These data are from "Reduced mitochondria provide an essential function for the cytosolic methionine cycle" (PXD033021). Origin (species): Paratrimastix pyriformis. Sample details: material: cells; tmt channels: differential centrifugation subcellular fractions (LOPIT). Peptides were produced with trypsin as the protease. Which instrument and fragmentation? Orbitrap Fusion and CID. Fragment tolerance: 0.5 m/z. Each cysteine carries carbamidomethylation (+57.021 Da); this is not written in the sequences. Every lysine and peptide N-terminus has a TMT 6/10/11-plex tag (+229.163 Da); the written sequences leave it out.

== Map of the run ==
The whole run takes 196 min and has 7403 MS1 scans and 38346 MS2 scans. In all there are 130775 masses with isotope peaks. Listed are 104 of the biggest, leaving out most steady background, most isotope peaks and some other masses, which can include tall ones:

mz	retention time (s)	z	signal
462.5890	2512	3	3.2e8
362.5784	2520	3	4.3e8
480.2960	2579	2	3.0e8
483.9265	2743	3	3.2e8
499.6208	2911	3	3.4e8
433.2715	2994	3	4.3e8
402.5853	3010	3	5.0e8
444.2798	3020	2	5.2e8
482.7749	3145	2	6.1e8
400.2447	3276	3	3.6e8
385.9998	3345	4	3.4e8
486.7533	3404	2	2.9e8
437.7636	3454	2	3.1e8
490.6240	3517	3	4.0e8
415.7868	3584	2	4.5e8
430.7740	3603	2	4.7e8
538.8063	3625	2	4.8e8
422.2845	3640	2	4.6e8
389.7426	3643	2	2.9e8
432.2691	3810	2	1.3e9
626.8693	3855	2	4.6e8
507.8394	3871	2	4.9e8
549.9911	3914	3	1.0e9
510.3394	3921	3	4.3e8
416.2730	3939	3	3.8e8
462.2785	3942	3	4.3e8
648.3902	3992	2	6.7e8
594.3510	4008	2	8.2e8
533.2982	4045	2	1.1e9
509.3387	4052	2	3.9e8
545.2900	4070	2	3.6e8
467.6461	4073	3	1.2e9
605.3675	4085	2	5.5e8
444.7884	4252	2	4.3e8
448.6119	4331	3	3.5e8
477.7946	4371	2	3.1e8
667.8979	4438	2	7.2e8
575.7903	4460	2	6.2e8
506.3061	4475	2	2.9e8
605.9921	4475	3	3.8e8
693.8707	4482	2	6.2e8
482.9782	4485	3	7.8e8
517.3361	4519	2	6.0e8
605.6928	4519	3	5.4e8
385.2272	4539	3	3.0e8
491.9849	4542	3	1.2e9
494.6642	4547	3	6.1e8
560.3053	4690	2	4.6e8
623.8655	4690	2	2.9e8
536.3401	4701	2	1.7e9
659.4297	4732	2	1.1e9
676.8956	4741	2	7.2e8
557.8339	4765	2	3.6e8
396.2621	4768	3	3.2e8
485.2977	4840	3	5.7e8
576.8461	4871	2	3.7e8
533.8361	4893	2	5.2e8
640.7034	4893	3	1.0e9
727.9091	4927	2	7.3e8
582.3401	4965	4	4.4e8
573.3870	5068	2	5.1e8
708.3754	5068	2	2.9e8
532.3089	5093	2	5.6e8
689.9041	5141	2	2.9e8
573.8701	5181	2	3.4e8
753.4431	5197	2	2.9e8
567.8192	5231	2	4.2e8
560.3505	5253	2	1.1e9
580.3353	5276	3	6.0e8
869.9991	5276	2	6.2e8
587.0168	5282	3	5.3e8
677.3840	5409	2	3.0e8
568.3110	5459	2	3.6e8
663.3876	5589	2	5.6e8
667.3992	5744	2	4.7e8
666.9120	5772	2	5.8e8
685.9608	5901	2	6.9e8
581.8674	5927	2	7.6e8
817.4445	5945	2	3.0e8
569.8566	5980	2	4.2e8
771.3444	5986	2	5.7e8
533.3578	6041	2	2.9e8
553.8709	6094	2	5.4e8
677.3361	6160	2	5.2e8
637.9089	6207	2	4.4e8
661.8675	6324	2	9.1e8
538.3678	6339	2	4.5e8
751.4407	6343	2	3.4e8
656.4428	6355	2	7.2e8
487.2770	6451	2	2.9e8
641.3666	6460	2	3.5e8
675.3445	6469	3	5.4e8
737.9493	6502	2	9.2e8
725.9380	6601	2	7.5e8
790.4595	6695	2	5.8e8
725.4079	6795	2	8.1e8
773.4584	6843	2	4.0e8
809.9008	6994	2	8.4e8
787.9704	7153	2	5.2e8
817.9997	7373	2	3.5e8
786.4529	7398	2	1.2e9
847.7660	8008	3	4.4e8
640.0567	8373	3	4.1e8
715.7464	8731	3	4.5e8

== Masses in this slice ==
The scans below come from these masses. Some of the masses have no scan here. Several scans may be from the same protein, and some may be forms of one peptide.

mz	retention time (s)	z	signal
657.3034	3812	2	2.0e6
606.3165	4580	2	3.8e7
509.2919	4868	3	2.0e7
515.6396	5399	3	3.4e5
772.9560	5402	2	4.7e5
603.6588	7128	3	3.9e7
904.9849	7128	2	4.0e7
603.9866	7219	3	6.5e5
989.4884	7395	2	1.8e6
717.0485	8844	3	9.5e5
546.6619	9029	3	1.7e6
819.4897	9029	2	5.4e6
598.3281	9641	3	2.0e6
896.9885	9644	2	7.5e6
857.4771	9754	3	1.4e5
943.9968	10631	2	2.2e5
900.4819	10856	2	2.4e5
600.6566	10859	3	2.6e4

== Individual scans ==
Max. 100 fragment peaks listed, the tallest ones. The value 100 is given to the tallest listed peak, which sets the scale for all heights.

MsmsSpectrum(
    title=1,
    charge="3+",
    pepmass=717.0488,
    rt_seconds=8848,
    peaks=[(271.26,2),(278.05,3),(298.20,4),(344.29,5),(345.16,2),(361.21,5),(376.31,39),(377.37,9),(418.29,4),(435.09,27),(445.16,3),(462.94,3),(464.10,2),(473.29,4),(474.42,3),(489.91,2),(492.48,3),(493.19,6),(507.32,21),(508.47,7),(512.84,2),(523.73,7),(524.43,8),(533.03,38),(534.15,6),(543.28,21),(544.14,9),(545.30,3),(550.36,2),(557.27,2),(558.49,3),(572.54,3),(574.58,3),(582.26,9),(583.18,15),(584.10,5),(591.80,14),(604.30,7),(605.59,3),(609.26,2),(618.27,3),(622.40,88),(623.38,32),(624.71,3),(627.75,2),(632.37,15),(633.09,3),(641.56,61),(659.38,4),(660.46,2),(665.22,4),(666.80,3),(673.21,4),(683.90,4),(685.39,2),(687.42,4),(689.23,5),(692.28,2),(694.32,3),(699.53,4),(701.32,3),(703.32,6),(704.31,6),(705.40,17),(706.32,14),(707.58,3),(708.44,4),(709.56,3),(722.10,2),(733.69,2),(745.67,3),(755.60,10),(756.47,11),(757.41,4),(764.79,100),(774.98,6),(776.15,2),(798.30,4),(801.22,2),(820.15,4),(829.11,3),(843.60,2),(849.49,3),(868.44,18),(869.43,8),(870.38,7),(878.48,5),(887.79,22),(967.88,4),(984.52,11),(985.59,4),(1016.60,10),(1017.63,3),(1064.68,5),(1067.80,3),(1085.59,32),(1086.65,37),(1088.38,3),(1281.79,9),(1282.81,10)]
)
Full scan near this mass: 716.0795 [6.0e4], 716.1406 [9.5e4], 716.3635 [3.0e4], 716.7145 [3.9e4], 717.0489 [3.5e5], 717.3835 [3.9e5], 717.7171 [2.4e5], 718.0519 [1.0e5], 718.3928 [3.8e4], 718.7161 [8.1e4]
Peak assignments: y1 at 376.31; y2 at 507.32; y3 at 622.40; y5 at 868.44; y7 at 1064.68; y7^2 at 533.03; b3 at 609.26; b4 at 756.47; b6 at 984.52; b7 at 1085.59; b7^2 at 543.28; b8^2 at 591.80; b9 at 1281.79; b9^2 at 641.56; b11^2 at 764.79; b13^2 at 887.79; b11-H2O^2 at 755.60; y5^2 or b5^2 at 435.09; y1 isotope at 377.37; y2 isotope at 508.47; y3 isotope at 623.38; b4 isotope at 757.41; b6 isotope at 985.59
Candidate: YSEFLDTPVFVN(deam)MK
Conf.: 98%

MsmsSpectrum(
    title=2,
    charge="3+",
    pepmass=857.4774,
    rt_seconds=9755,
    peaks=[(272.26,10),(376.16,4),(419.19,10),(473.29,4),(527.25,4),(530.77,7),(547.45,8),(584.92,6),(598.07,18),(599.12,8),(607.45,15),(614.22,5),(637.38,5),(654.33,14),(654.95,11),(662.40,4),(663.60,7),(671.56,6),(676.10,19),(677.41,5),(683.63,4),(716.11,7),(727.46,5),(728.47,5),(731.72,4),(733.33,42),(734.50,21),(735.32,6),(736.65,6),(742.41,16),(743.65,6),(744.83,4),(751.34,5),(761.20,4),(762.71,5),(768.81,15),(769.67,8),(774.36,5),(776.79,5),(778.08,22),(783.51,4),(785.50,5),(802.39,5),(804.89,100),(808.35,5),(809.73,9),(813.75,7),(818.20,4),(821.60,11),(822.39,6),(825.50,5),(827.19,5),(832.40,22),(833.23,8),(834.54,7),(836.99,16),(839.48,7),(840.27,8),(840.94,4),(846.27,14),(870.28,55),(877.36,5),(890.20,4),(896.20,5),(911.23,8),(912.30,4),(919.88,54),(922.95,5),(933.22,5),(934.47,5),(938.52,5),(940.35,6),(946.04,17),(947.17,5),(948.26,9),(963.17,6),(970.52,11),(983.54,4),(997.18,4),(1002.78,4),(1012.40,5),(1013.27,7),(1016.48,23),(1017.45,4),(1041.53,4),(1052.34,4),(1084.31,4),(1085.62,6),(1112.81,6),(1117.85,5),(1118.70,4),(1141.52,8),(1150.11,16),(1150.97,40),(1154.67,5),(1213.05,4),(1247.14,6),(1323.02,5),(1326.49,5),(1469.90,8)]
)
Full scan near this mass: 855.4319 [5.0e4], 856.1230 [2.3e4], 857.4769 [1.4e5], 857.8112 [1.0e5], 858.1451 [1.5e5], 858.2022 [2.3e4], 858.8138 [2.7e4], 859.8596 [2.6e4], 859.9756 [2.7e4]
Peak assignments: y3 at 419.19; y6 at 733.33; y7 at 832.40; y9 at 1016.48; b5 at 742.41; b7 at 983.54; b11^2 at 727.46; b12^2 at 778.08; b14^2 at 870.28; b15^2 at 919.88; b16^2 at 948.26; b19^2 at 1150.11; b12-H2O^2 at 768.81; b13-H2O^2 at 804.89; y2 or b3^2 at 272.26; b4-NH3 or b10-H2O^2 at 654.33; y6 isotope at 734.50; y7 isotope at 833.23; y9 isotope at 1017.45
Candidate: EIAQALQQTLQTAIVGEQFPR
Conf.: 99%

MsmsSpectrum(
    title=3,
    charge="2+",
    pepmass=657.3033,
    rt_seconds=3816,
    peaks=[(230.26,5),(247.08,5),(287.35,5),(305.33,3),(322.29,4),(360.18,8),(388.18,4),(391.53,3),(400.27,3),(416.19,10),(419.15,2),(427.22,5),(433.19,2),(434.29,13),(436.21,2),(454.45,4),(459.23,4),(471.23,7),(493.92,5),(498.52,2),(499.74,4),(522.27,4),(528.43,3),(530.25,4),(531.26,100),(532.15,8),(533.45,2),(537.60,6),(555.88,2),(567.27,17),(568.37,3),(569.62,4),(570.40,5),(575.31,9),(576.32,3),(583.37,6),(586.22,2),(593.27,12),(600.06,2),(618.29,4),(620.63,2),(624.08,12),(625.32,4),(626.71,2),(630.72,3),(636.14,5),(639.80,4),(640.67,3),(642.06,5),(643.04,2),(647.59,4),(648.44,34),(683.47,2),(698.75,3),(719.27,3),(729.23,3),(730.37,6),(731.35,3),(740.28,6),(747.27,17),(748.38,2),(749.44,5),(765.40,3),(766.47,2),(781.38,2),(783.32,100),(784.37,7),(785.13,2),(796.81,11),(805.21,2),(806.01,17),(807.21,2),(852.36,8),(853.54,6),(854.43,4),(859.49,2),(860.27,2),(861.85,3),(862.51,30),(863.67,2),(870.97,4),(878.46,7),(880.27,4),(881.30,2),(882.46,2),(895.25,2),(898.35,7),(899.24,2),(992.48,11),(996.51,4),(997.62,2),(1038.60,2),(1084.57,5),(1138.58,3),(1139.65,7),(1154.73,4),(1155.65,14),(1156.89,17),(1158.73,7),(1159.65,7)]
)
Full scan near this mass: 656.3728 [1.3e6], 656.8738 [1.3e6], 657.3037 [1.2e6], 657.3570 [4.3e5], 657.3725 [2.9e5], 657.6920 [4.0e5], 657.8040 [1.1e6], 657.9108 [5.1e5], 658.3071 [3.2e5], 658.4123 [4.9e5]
Peak assignments: y2 at 322.29; y3 at 436.21; y4 at 567.27; y6 at 783.32; y7 at 898.35; b2 at 416.19; b3 at 531.26; b4 at 618.29; b5 at 747.27; b6 at 878.46; b7 at 992.48; y3-NH3 at 419.15; y6-H2O at 765.40; b5-H2O at 729.23; b5-NH3 at 730.37; a2 at 388.18; precursor-H2O^2 at 648.44; b3 isotope at 532.15; y4 isotope at 568.37; b5-NH3 isotope at 731.35; b5 isotope at 748.38; y6 isotope at 784.37; y7 isotope at 899.24
Candidate: GEN(deam)SEMNFR
Conf.: 99%

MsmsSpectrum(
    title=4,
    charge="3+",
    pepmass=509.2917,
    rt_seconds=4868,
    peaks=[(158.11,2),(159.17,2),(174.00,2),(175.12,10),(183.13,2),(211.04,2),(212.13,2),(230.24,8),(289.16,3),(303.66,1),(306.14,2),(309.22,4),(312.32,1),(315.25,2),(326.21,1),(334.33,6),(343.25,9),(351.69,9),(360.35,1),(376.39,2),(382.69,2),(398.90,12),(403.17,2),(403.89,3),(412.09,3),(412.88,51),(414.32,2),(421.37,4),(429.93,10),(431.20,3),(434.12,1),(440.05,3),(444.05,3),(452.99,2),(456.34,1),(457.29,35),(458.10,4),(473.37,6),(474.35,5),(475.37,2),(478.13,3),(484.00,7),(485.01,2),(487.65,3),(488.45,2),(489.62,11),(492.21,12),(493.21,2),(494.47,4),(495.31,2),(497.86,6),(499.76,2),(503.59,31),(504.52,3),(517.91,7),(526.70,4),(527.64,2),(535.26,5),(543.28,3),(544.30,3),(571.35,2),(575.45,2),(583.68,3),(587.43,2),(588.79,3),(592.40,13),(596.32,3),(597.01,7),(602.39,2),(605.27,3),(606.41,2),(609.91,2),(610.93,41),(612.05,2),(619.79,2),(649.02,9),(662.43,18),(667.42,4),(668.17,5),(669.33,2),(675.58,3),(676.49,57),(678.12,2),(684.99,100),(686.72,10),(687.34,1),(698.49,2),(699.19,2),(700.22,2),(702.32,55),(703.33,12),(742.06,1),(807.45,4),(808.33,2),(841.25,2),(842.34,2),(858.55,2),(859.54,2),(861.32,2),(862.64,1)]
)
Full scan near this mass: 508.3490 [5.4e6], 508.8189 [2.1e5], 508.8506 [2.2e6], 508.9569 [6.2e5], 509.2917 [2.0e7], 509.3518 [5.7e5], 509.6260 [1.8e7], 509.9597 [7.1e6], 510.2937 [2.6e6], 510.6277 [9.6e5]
Peak assignments: y1 at 175.12; y2 at 306.14; y3 at 492.21; y4 at 605.27; y5 at 702.32; y5^2 at 351.69; y6^2 at 429.93; y8^2 at 535.26; y9^2 at 592.40; b1 at 343.25; b2 at 457.29; b5^2 at 412.88; b7^2 at 517.91; b8^2 at 610.93; b9^2 at 676.49; y2-NH3 at 289.16; precursor-H2O^3 at 503.59; b2 isotope at 458.10; y3 isotope at 493.21; y5 isotope at 703.33
Candidate: INPNRPIWMR
Conf.: 99%

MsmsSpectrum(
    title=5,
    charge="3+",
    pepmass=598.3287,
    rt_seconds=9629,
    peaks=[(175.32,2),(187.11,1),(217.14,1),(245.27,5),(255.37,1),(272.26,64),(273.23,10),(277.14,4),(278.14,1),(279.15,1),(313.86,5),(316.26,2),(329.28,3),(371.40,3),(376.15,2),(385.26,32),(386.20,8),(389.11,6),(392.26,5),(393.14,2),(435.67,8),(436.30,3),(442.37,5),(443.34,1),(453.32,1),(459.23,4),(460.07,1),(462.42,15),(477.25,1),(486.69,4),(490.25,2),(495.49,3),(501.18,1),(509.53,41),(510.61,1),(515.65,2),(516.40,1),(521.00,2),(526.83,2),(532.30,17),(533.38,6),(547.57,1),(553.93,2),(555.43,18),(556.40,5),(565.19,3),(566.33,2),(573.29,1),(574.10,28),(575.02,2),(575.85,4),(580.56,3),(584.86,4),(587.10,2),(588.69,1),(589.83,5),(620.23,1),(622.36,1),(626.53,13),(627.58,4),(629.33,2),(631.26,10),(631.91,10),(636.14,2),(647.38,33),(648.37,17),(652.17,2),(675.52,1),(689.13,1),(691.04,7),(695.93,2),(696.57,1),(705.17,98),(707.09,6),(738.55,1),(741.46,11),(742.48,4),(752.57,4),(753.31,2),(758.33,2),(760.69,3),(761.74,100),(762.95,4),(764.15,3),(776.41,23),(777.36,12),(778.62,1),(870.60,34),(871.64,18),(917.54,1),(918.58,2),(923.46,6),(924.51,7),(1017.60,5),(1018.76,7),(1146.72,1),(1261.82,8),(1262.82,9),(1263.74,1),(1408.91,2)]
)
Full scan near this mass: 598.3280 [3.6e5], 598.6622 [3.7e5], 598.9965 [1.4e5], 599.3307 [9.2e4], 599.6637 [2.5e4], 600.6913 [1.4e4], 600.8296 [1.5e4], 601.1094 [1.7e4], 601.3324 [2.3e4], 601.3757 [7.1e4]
Peak assignments: y2 at 272.26; y3 at 385.26; y4 at 532.30; y5 at 647.38; y6 at 776.41; y7 at 923.46; y7^2 at 462.42; y8^2 at 526.83; b1 at 329.28; b2 at 442.37; b3 at 555.43; b4 at 626.53; b5 at 741.46; b6 at 870.60; b7 at 1017.60; b7^2 at 509.53; b8^2 at 574.10; b9 at 1261.82; b9^2 at 631.26; b10^2 at 705.17; b11^2 at 761.74; b11-H2O^2 at 752.57; y3 isotope at 386.20; b2 isotope at 443.34; y4 isotope at 533.38; b3 isotope at 556.40; b4 isotope at 627.58; y5 isotope at 648.37; b5 isotope at 742.48; y6 isotope at 777.36; b6 isotope at 871.64
Candidate: VLIADEFEDFLPR
Conf.: 99%

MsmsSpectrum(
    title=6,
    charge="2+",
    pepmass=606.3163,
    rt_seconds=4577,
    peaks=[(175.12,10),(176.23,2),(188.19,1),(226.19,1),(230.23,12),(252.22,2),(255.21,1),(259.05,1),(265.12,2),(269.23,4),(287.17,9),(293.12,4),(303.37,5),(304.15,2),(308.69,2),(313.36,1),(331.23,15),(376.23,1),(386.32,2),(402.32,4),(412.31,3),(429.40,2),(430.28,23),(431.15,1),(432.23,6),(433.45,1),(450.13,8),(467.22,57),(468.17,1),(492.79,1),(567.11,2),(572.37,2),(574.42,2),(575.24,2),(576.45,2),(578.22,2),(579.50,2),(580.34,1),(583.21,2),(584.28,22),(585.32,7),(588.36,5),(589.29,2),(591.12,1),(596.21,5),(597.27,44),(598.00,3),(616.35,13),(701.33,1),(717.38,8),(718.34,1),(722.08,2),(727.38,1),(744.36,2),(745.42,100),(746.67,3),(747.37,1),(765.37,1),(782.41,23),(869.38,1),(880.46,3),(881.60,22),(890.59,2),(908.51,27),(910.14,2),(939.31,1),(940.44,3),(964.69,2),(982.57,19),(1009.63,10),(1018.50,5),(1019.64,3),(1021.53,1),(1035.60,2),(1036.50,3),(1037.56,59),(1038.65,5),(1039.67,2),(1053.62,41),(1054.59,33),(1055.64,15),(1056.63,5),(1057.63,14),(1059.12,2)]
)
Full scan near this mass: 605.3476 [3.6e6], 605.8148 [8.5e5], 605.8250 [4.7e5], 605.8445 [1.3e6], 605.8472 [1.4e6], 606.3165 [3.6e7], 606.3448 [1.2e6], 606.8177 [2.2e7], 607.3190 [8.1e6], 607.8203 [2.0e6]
Peak assignments: y1 at 175.12; y2 at 304.15; y3 at 467.22; y4 at 596.21; y5 at 782.41; y6 at 881.60; b1 at 331.23; b2 at 430.28; b3 at 616.35; b4 at 745.42; b5 at 908.51; b6 at 1037.56; y2-NH3 at 287.17; y3-NH3 at 450.13; y6-H2O^2 at 432.23; b2-H2O at 412.31; b5-H2O at 890.59; a1 at 303.37; a2 at 402.32; a3 at 588.36; a4 at 717.38; a5 at 880.46; precursor-H2O^2 at 597.27; b2 isotope at 431.15; y3 isotope at 468.17; b6 isotope at 1038.65
Candidate: TVWEYER
Conf.: 99%

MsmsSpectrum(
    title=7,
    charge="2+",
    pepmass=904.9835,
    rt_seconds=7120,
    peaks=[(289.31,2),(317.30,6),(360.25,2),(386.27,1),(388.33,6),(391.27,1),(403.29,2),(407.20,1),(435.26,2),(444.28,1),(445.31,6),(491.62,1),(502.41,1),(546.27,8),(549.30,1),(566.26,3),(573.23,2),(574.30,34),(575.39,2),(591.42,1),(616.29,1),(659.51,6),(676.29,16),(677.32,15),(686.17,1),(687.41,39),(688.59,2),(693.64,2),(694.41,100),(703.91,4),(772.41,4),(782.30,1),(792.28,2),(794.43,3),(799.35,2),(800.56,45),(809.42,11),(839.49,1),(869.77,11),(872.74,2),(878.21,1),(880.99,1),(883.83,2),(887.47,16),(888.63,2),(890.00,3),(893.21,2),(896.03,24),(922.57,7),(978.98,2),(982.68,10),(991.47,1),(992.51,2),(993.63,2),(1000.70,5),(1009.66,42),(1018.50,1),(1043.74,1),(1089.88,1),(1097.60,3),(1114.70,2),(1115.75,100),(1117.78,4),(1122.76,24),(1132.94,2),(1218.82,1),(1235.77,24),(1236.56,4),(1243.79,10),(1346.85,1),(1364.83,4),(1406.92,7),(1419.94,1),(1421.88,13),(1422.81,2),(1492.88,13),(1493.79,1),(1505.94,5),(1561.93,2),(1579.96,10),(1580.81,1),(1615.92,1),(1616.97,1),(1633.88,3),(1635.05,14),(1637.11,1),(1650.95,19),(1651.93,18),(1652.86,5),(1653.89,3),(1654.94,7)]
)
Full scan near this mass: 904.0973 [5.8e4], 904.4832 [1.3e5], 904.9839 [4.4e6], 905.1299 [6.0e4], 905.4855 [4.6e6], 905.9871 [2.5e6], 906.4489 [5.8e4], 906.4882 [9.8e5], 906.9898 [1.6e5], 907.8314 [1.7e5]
Peak assignments: y3 at 403.29; y4 at 566.26; y5 at 694.41; y6 at 809.42; y7 at 922.57; y8 at 1009.66; y9 at 1122.76; y10 at 1235.77; y11 at 1364.83; y12 at 1421.88; y13 at 1492.88; b1 at 317.30; b2 at 388.33; b3 at 445.31; b4 at 574.30; b5 at 687.41; b6 at 800.56; b7 at 887.47; b8 at 1000.70; b9 at 1115.75; b10 at 1243.79; b11 at 1406.92; b12 at 1505.94; b13 at 1635.05; y8-NH3 at 992.51; b8-H2O at 982.68; b9-H2O at 1097.60; a4 at 546.27; a5 at 659.51; precursor-H2O^2 at 896.03; b4 isotope at 575.39; b5 isotope at 688.59; b7 isotope at 888.63; y8-NH3 isotope at 993.63; y12 isotope at 1422.81; y13 isotope at 1493.79
Candidate: SAGELISLDQYVER
Conf.: 99%

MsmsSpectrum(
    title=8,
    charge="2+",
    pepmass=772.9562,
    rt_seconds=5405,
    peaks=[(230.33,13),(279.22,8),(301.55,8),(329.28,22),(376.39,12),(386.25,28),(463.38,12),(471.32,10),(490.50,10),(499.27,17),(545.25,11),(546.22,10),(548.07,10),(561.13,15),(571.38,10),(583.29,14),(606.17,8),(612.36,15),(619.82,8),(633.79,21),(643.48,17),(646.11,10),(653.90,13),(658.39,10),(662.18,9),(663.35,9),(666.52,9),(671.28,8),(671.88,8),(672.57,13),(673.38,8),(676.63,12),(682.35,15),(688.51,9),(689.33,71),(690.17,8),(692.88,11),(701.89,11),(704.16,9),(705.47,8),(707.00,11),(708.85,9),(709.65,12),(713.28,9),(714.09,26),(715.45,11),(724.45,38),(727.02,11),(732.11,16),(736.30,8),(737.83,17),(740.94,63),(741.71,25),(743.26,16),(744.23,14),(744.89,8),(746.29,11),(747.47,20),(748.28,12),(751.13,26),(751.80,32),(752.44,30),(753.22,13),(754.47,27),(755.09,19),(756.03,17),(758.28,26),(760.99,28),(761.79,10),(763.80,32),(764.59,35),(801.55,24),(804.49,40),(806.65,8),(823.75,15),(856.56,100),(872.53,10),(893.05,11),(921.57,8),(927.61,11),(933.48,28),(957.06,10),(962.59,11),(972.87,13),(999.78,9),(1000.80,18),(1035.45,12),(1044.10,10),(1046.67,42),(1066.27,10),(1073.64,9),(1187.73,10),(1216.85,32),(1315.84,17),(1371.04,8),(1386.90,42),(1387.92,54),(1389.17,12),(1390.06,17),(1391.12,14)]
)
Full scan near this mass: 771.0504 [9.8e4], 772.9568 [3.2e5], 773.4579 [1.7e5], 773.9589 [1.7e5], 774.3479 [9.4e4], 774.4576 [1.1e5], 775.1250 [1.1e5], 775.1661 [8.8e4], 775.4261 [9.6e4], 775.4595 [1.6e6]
Peak assignments: y1 at 376.39; y2 at 490.50; y4 at 689.33; y5 at 804.49; y6 at 933.48; y7 at 1046.67; y9 at 1216.85; b1 at 329.28; b2 at 386.25; b3 at 499.27; b4 at 612.36; b6 at 856.56; a1 at 301.55; a3 at 471.32; precursor-H2O^2 at 763.80; y4 isotope at 690.17
Candidate: VGILEDQANK
Conf.: 99%

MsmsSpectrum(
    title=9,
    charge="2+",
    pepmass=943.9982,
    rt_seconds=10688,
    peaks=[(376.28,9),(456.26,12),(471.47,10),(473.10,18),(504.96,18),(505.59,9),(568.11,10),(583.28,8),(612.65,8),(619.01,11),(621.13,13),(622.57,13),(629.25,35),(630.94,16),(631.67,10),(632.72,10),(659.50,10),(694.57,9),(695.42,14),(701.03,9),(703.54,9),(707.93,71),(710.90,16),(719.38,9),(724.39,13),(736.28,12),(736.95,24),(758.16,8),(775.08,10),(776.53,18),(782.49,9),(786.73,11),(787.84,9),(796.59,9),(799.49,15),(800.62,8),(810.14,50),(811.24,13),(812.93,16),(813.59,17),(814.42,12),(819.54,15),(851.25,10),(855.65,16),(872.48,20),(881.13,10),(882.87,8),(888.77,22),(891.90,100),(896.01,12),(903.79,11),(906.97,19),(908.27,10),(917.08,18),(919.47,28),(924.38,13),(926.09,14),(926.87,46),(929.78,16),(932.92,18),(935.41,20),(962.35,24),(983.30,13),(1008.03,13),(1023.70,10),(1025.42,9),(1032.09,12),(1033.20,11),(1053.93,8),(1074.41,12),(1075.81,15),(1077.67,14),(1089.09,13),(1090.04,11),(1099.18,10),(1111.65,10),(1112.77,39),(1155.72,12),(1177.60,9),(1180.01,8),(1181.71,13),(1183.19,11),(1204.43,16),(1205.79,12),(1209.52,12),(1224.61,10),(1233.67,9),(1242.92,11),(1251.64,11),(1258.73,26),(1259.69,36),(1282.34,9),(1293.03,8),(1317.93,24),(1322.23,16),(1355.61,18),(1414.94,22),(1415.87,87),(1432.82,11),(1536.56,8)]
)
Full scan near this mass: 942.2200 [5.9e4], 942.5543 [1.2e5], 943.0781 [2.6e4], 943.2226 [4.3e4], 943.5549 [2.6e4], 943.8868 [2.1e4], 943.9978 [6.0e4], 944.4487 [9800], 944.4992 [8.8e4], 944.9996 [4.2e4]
Peak assignments: y6 at 629.25; y7 at 776.53; b6 at 813.59; b7 at 926.87; b9 at 1111.65; b10 at 1258.73; b6-NH3 at 796.59; y13 or b12 at 1414.94
Candidate: GADLNLIGQFGVGFYS
Conf.: 65%
Alternatives: other, 35%

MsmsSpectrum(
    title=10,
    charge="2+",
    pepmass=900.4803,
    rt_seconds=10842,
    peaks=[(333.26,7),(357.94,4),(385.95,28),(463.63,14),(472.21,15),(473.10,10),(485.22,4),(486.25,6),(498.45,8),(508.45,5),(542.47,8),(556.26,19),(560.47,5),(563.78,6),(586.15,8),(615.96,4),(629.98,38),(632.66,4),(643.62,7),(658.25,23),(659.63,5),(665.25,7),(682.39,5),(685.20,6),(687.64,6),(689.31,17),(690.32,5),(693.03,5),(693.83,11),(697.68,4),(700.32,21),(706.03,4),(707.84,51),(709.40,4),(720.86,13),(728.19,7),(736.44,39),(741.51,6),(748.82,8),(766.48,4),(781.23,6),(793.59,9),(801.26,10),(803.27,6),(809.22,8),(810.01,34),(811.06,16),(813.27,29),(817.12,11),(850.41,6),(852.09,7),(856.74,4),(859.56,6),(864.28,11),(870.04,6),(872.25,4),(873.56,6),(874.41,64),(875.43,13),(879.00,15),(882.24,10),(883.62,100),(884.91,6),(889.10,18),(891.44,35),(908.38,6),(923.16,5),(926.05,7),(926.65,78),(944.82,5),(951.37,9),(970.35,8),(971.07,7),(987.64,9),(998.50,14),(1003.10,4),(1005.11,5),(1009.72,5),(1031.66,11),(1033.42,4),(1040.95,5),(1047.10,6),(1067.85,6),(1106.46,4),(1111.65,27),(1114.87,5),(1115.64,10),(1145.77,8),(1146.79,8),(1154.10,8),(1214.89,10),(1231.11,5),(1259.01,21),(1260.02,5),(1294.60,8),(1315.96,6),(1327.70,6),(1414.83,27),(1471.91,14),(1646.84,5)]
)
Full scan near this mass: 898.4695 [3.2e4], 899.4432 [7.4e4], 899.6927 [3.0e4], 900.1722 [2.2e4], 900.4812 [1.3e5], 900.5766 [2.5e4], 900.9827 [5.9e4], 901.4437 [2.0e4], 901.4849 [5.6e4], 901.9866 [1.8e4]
Peak assignments: y3 at 385.95; y4 at 485.22; y6 at 689.31; y8 at 874.41; y9 at 987.64; y12 at 1327.70; b5 at 700.32; b6 at 813.27; b7 at 926.65; b9 at 1111.65; b12 at 1414.83; b13 at 1471.91; b5-H2O at 682.39; precursor-H2O^2 at 891.44; y6 isotope at 690.32; y8 isotope at 875.43
Candidate: GADLNLIGQFGVGFY
Conf.: 99%

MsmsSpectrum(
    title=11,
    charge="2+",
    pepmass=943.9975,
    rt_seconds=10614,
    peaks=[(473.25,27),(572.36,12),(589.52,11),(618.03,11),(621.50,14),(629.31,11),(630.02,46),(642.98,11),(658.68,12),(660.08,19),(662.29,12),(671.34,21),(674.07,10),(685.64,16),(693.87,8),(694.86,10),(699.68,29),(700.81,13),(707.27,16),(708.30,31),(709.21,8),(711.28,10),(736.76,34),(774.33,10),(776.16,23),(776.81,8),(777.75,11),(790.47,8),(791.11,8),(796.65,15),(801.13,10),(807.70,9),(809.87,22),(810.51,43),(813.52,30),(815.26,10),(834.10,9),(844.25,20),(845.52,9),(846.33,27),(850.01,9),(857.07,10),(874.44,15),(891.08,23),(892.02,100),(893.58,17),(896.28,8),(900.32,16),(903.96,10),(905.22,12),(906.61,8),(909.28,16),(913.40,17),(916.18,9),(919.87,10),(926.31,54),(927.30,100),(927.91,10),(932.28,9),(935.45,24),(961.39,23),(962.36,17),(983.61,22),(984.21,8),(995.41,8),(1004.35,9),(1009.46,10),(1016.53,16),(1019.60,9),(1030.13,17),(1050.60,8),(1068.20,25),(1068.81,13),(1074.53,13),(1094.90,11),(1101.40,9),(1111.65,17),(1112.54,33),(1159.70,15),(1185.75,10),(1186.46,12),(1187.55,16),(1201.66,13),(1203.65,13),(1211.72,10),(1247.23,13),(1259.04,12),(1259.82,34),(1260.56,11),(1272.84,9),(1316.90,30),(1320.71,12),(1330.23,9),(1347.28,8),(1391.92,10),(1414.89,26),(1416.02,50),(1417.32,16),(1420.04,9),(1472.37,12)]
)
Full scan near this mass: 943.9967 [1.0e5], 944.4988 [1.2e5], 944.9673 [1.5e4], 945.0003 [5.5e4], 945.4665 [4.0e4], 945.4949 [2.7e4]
Relative to scan 10, this peptide measures about 87.03 Da heavier. The peaks in common include that scan's b6, b7 and b9. Moved by the same mass: scan 10's y4 to 572.36 (y5 here), y8 to 961.39 (y9 here), y9 to 1074.53 (y10 here).
Peak assignments: y5 at 572.36; y6 at 629.31; y9 at 961.39; y10 at 1074.53; y11 at 1187.55; b6 at 813.52; b7 at 926.31; b8 at 983.61; b9 at 1111.65; y4 or b3 at 473.25; b12 or y13 at 1414.89; y9 isotope at 962.36
Candidate: GADLNLIGQFGVGFYS
Conf.: 99%

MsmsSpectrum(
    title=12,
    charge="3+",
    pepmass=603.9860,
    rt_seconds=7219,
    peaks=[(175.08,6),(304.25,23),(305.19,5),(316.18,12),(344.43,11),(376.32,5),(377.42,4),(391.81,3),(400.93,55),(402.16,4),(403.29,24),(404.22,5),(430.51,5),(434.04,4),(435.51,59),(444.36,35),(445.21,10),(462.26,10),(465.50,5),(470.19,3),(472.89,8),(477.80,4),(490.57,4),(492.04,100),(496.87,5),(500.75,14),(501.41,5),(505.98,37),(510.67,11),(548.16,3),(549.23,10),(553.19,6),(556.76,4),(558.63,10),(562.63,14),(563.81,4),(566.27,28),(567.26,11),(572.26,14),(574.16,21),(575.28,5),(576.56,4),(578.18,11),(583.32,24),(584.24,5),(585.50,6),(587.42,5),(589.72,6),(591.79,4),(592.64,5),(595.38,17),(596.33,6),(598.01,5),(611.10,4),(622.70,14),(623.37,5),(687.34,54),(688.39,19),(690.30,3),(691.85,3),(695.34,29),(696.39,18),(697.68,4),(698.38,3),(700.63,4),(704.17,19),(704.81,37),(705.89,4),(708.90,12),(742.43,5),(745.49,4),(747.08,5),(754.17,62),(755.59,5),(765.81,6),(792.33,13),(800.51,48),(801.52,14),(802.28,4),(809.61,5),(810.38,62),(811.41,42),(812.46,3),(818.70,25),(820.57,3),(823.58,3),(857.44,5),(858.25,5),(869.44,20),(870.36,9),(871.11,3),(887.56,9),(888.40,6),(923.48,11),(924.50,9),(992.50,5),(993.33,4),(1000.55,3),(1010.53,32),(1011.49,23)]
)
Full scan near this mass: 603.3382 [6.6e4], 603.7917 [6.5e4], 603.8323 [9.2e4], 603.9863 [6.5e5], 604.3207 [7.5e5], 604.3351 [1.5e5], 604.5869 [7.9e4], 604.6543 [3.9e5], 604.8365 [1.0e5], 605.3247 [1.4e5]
Relative to scan 7, the neutral mass is about 0.98 Da heavier. The peaks in common include scan 7's b5, b6, b7, b8, y3 and y4.
Peak assignments: y1 at 175.08; y2 at 304.25; y3 at 403.29; y4 at 566.27; y5 at 695.34; y6 at 810.38; y7 at 923.48; y7^2 at 462.26; y8 at 1010.53; y8^2 at 505.98; y9^2 at 562.63; b5 at 687.34; b6 at 800.51; b6^2 at 400.93; b7 at 887.56; b7^2 at 444.36; b8 at 1000.55; b8^2 at 500.75; b9^2 at 558.63; b10^2 at 622.70; b11^2 at 704.81; b12^2 at 754.17; b13^2 at 818.70; y6-H2O at 792.33; b7-H2O^2 at 435.51; b8-H2O^2 at 492.04; y4-NH3 or b9-H2O^2 at 549.23; y3 isotope at 404.22; y4 isotope at 567.26; b5 isotope at 688.39; b6 isotope at 801.52; b7 isotope at 888.40; y7 isotope at 924.50; y8 isotope at 1011.49
Candidate: SAGELISLDQ(deam)YVER
Conf.: 99%

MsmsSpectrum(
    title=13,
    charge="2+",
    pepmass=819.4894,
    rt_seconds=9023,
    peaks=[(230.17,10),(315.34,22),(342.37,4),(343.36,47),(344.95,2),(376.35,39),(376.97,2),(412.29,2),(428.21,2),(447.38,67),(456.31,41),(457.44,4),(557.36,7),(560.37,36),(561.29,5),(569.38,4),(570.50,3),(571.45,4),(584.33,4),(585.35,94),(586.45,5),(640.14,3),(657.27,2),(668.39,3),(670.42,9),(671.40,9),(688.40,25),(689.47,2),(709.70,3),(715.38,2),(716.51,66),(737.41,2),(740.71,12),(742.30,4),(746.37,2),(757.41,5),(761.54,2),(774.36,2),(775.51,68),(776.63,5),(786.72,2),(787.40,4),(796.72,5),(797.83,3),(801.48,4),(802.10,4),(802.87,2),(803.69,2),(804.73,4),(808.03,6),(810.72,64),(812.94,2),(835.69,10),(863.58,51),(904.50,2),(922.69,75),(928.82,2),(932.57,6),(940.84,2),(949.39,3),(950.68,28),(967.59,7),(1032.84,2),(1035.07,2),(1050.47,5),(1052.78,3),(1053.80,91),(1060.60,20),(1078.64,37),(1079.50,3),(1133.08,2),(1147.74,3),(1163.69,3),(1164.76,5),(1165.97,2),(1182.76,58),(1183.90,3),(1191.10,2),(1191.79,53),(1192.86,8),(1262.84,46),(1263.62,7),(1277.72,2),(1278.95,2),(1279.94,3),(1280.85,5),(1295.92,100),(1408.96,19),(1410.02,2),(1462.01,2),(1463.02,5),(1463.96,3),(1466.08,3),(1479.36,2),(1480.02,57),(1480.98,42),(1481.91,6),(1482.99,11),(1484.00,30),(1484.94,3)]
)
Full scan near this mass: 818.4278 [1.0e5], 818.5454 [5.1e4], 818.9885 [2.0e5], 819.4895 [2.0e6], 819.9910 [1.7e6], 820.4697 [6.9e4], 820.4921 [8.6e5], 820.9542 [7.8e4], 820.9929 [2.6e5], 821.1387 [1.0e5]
Peak assignments: y1 at 376.35; y2 at 447.38; y3 at 560.37; y4 at 688.40; y5 at 775.51; y6 at 922.69; y7 at 1053.80; y8 at 1182.76; y9 at 1295.92; b1 at 343.36; b2 at 456.31; b3 at 585.35; b4 at 716.51; b5 at 863.58; b6 at 950.68; b7 at 1078.64; b8 at 1191.79; b9 at 1262.84; y4-H2O at 670.42; y4-NH3 at 671.40; y8-H2O at 1164.76; b6-H2O at 932.57; b7-H2O at 1060.60; a1 at 315.34; a3 at 557.36; a5 at 835.69; precursor-H2O^2 at 810.72; b2 isotope at 457.44; y3 isotope at 561.29; b3 isotope at 586.45; y4 isotope at 689.47; y5 isotope at 776.63; b7 isotope at 1079.50; y8 isotope at 1183.90; b8 isotope at 1192.86
Candidate: ILEMFSQIAK
Conf.: 99%

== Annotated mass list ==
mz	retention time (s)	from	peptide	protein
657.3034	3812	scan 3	GEN(deam)SEMNFR	Endoplasmin (A0ABQ8UPP2)
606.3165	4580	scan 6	TVWEYER	Endoplasmin (A0ABQ8UPP2)
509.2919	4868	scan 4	INPNRPIWMR	Endoplasmin (A0ABQ8UPP2)
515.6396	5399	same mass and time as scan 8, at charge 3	VGILEDQANK	Endoplasmin (A0ABQ8UPP2)
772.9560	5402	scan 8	VGILEDQANK	Endoplasmin (A0ABQ8UPP2)
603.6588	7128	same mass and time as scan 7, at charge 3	SAGELISLDQYVER	Endoplasmin (A0ABQ8UPP2)
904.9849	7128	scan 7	SAGELISLDQYVER	Endoplasmin (A0ABQ8UPP2)
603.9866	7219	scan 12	SAGELISLDQ(deam)YVER	Endoplasmin (A0ABQ8UPP2)
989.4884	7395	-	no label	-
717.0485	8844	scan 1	YSEFLDTPVFVN(deam)MK	Endoplasmin (A0ABQ8UPP2)
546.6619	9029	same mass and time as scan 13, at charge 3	ILEMFSQIAK	Endoplasmin (A0ABQ8UPP2)
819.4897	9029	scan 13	ILEMFSQIAK	Endoplasmin (A0ABQ8UPP2)
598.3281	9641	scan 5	VLIADEFEDFLPR	Endoplasmin (A0ABQ8UPP2)
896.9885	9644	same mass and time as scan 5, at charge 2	VLIADEFEDFLPR	Endoplasmin (A0ABQ8UPP2)
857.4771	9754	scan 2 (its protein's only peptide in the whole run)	EIAQALQQTLQTAIVGEQFPR	Exosome complex component RRP41 (A0ABQ8UI16) (rests on one peptide)
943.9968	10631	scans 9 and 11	GADLNLIGQFGVGFYS	Endoplasmin (A0ABQ8UPP2)
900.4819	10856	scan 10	GADLNLIGQFGVGFY	Endoplasmin (A0ABQ8UPP2)
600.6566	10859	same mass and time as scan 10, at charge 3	GADLNLIGQFGVGFY	Endoplasmin (A0ABQ8UPP2)

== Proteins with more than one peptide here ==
- Scans 1, 3, 4, 5, 6, 7, 8, 10, 11, 12 and 13: 10 peptides of Endoplasmin (PAPYR_2601, A0ABQ8UPP2). These scans cover residues 135-150, 265-278, 333-349, 369-377, 407-419, 459-468, 488-497 and 511-524 of its 706 residues. Scan 9 may belong here too.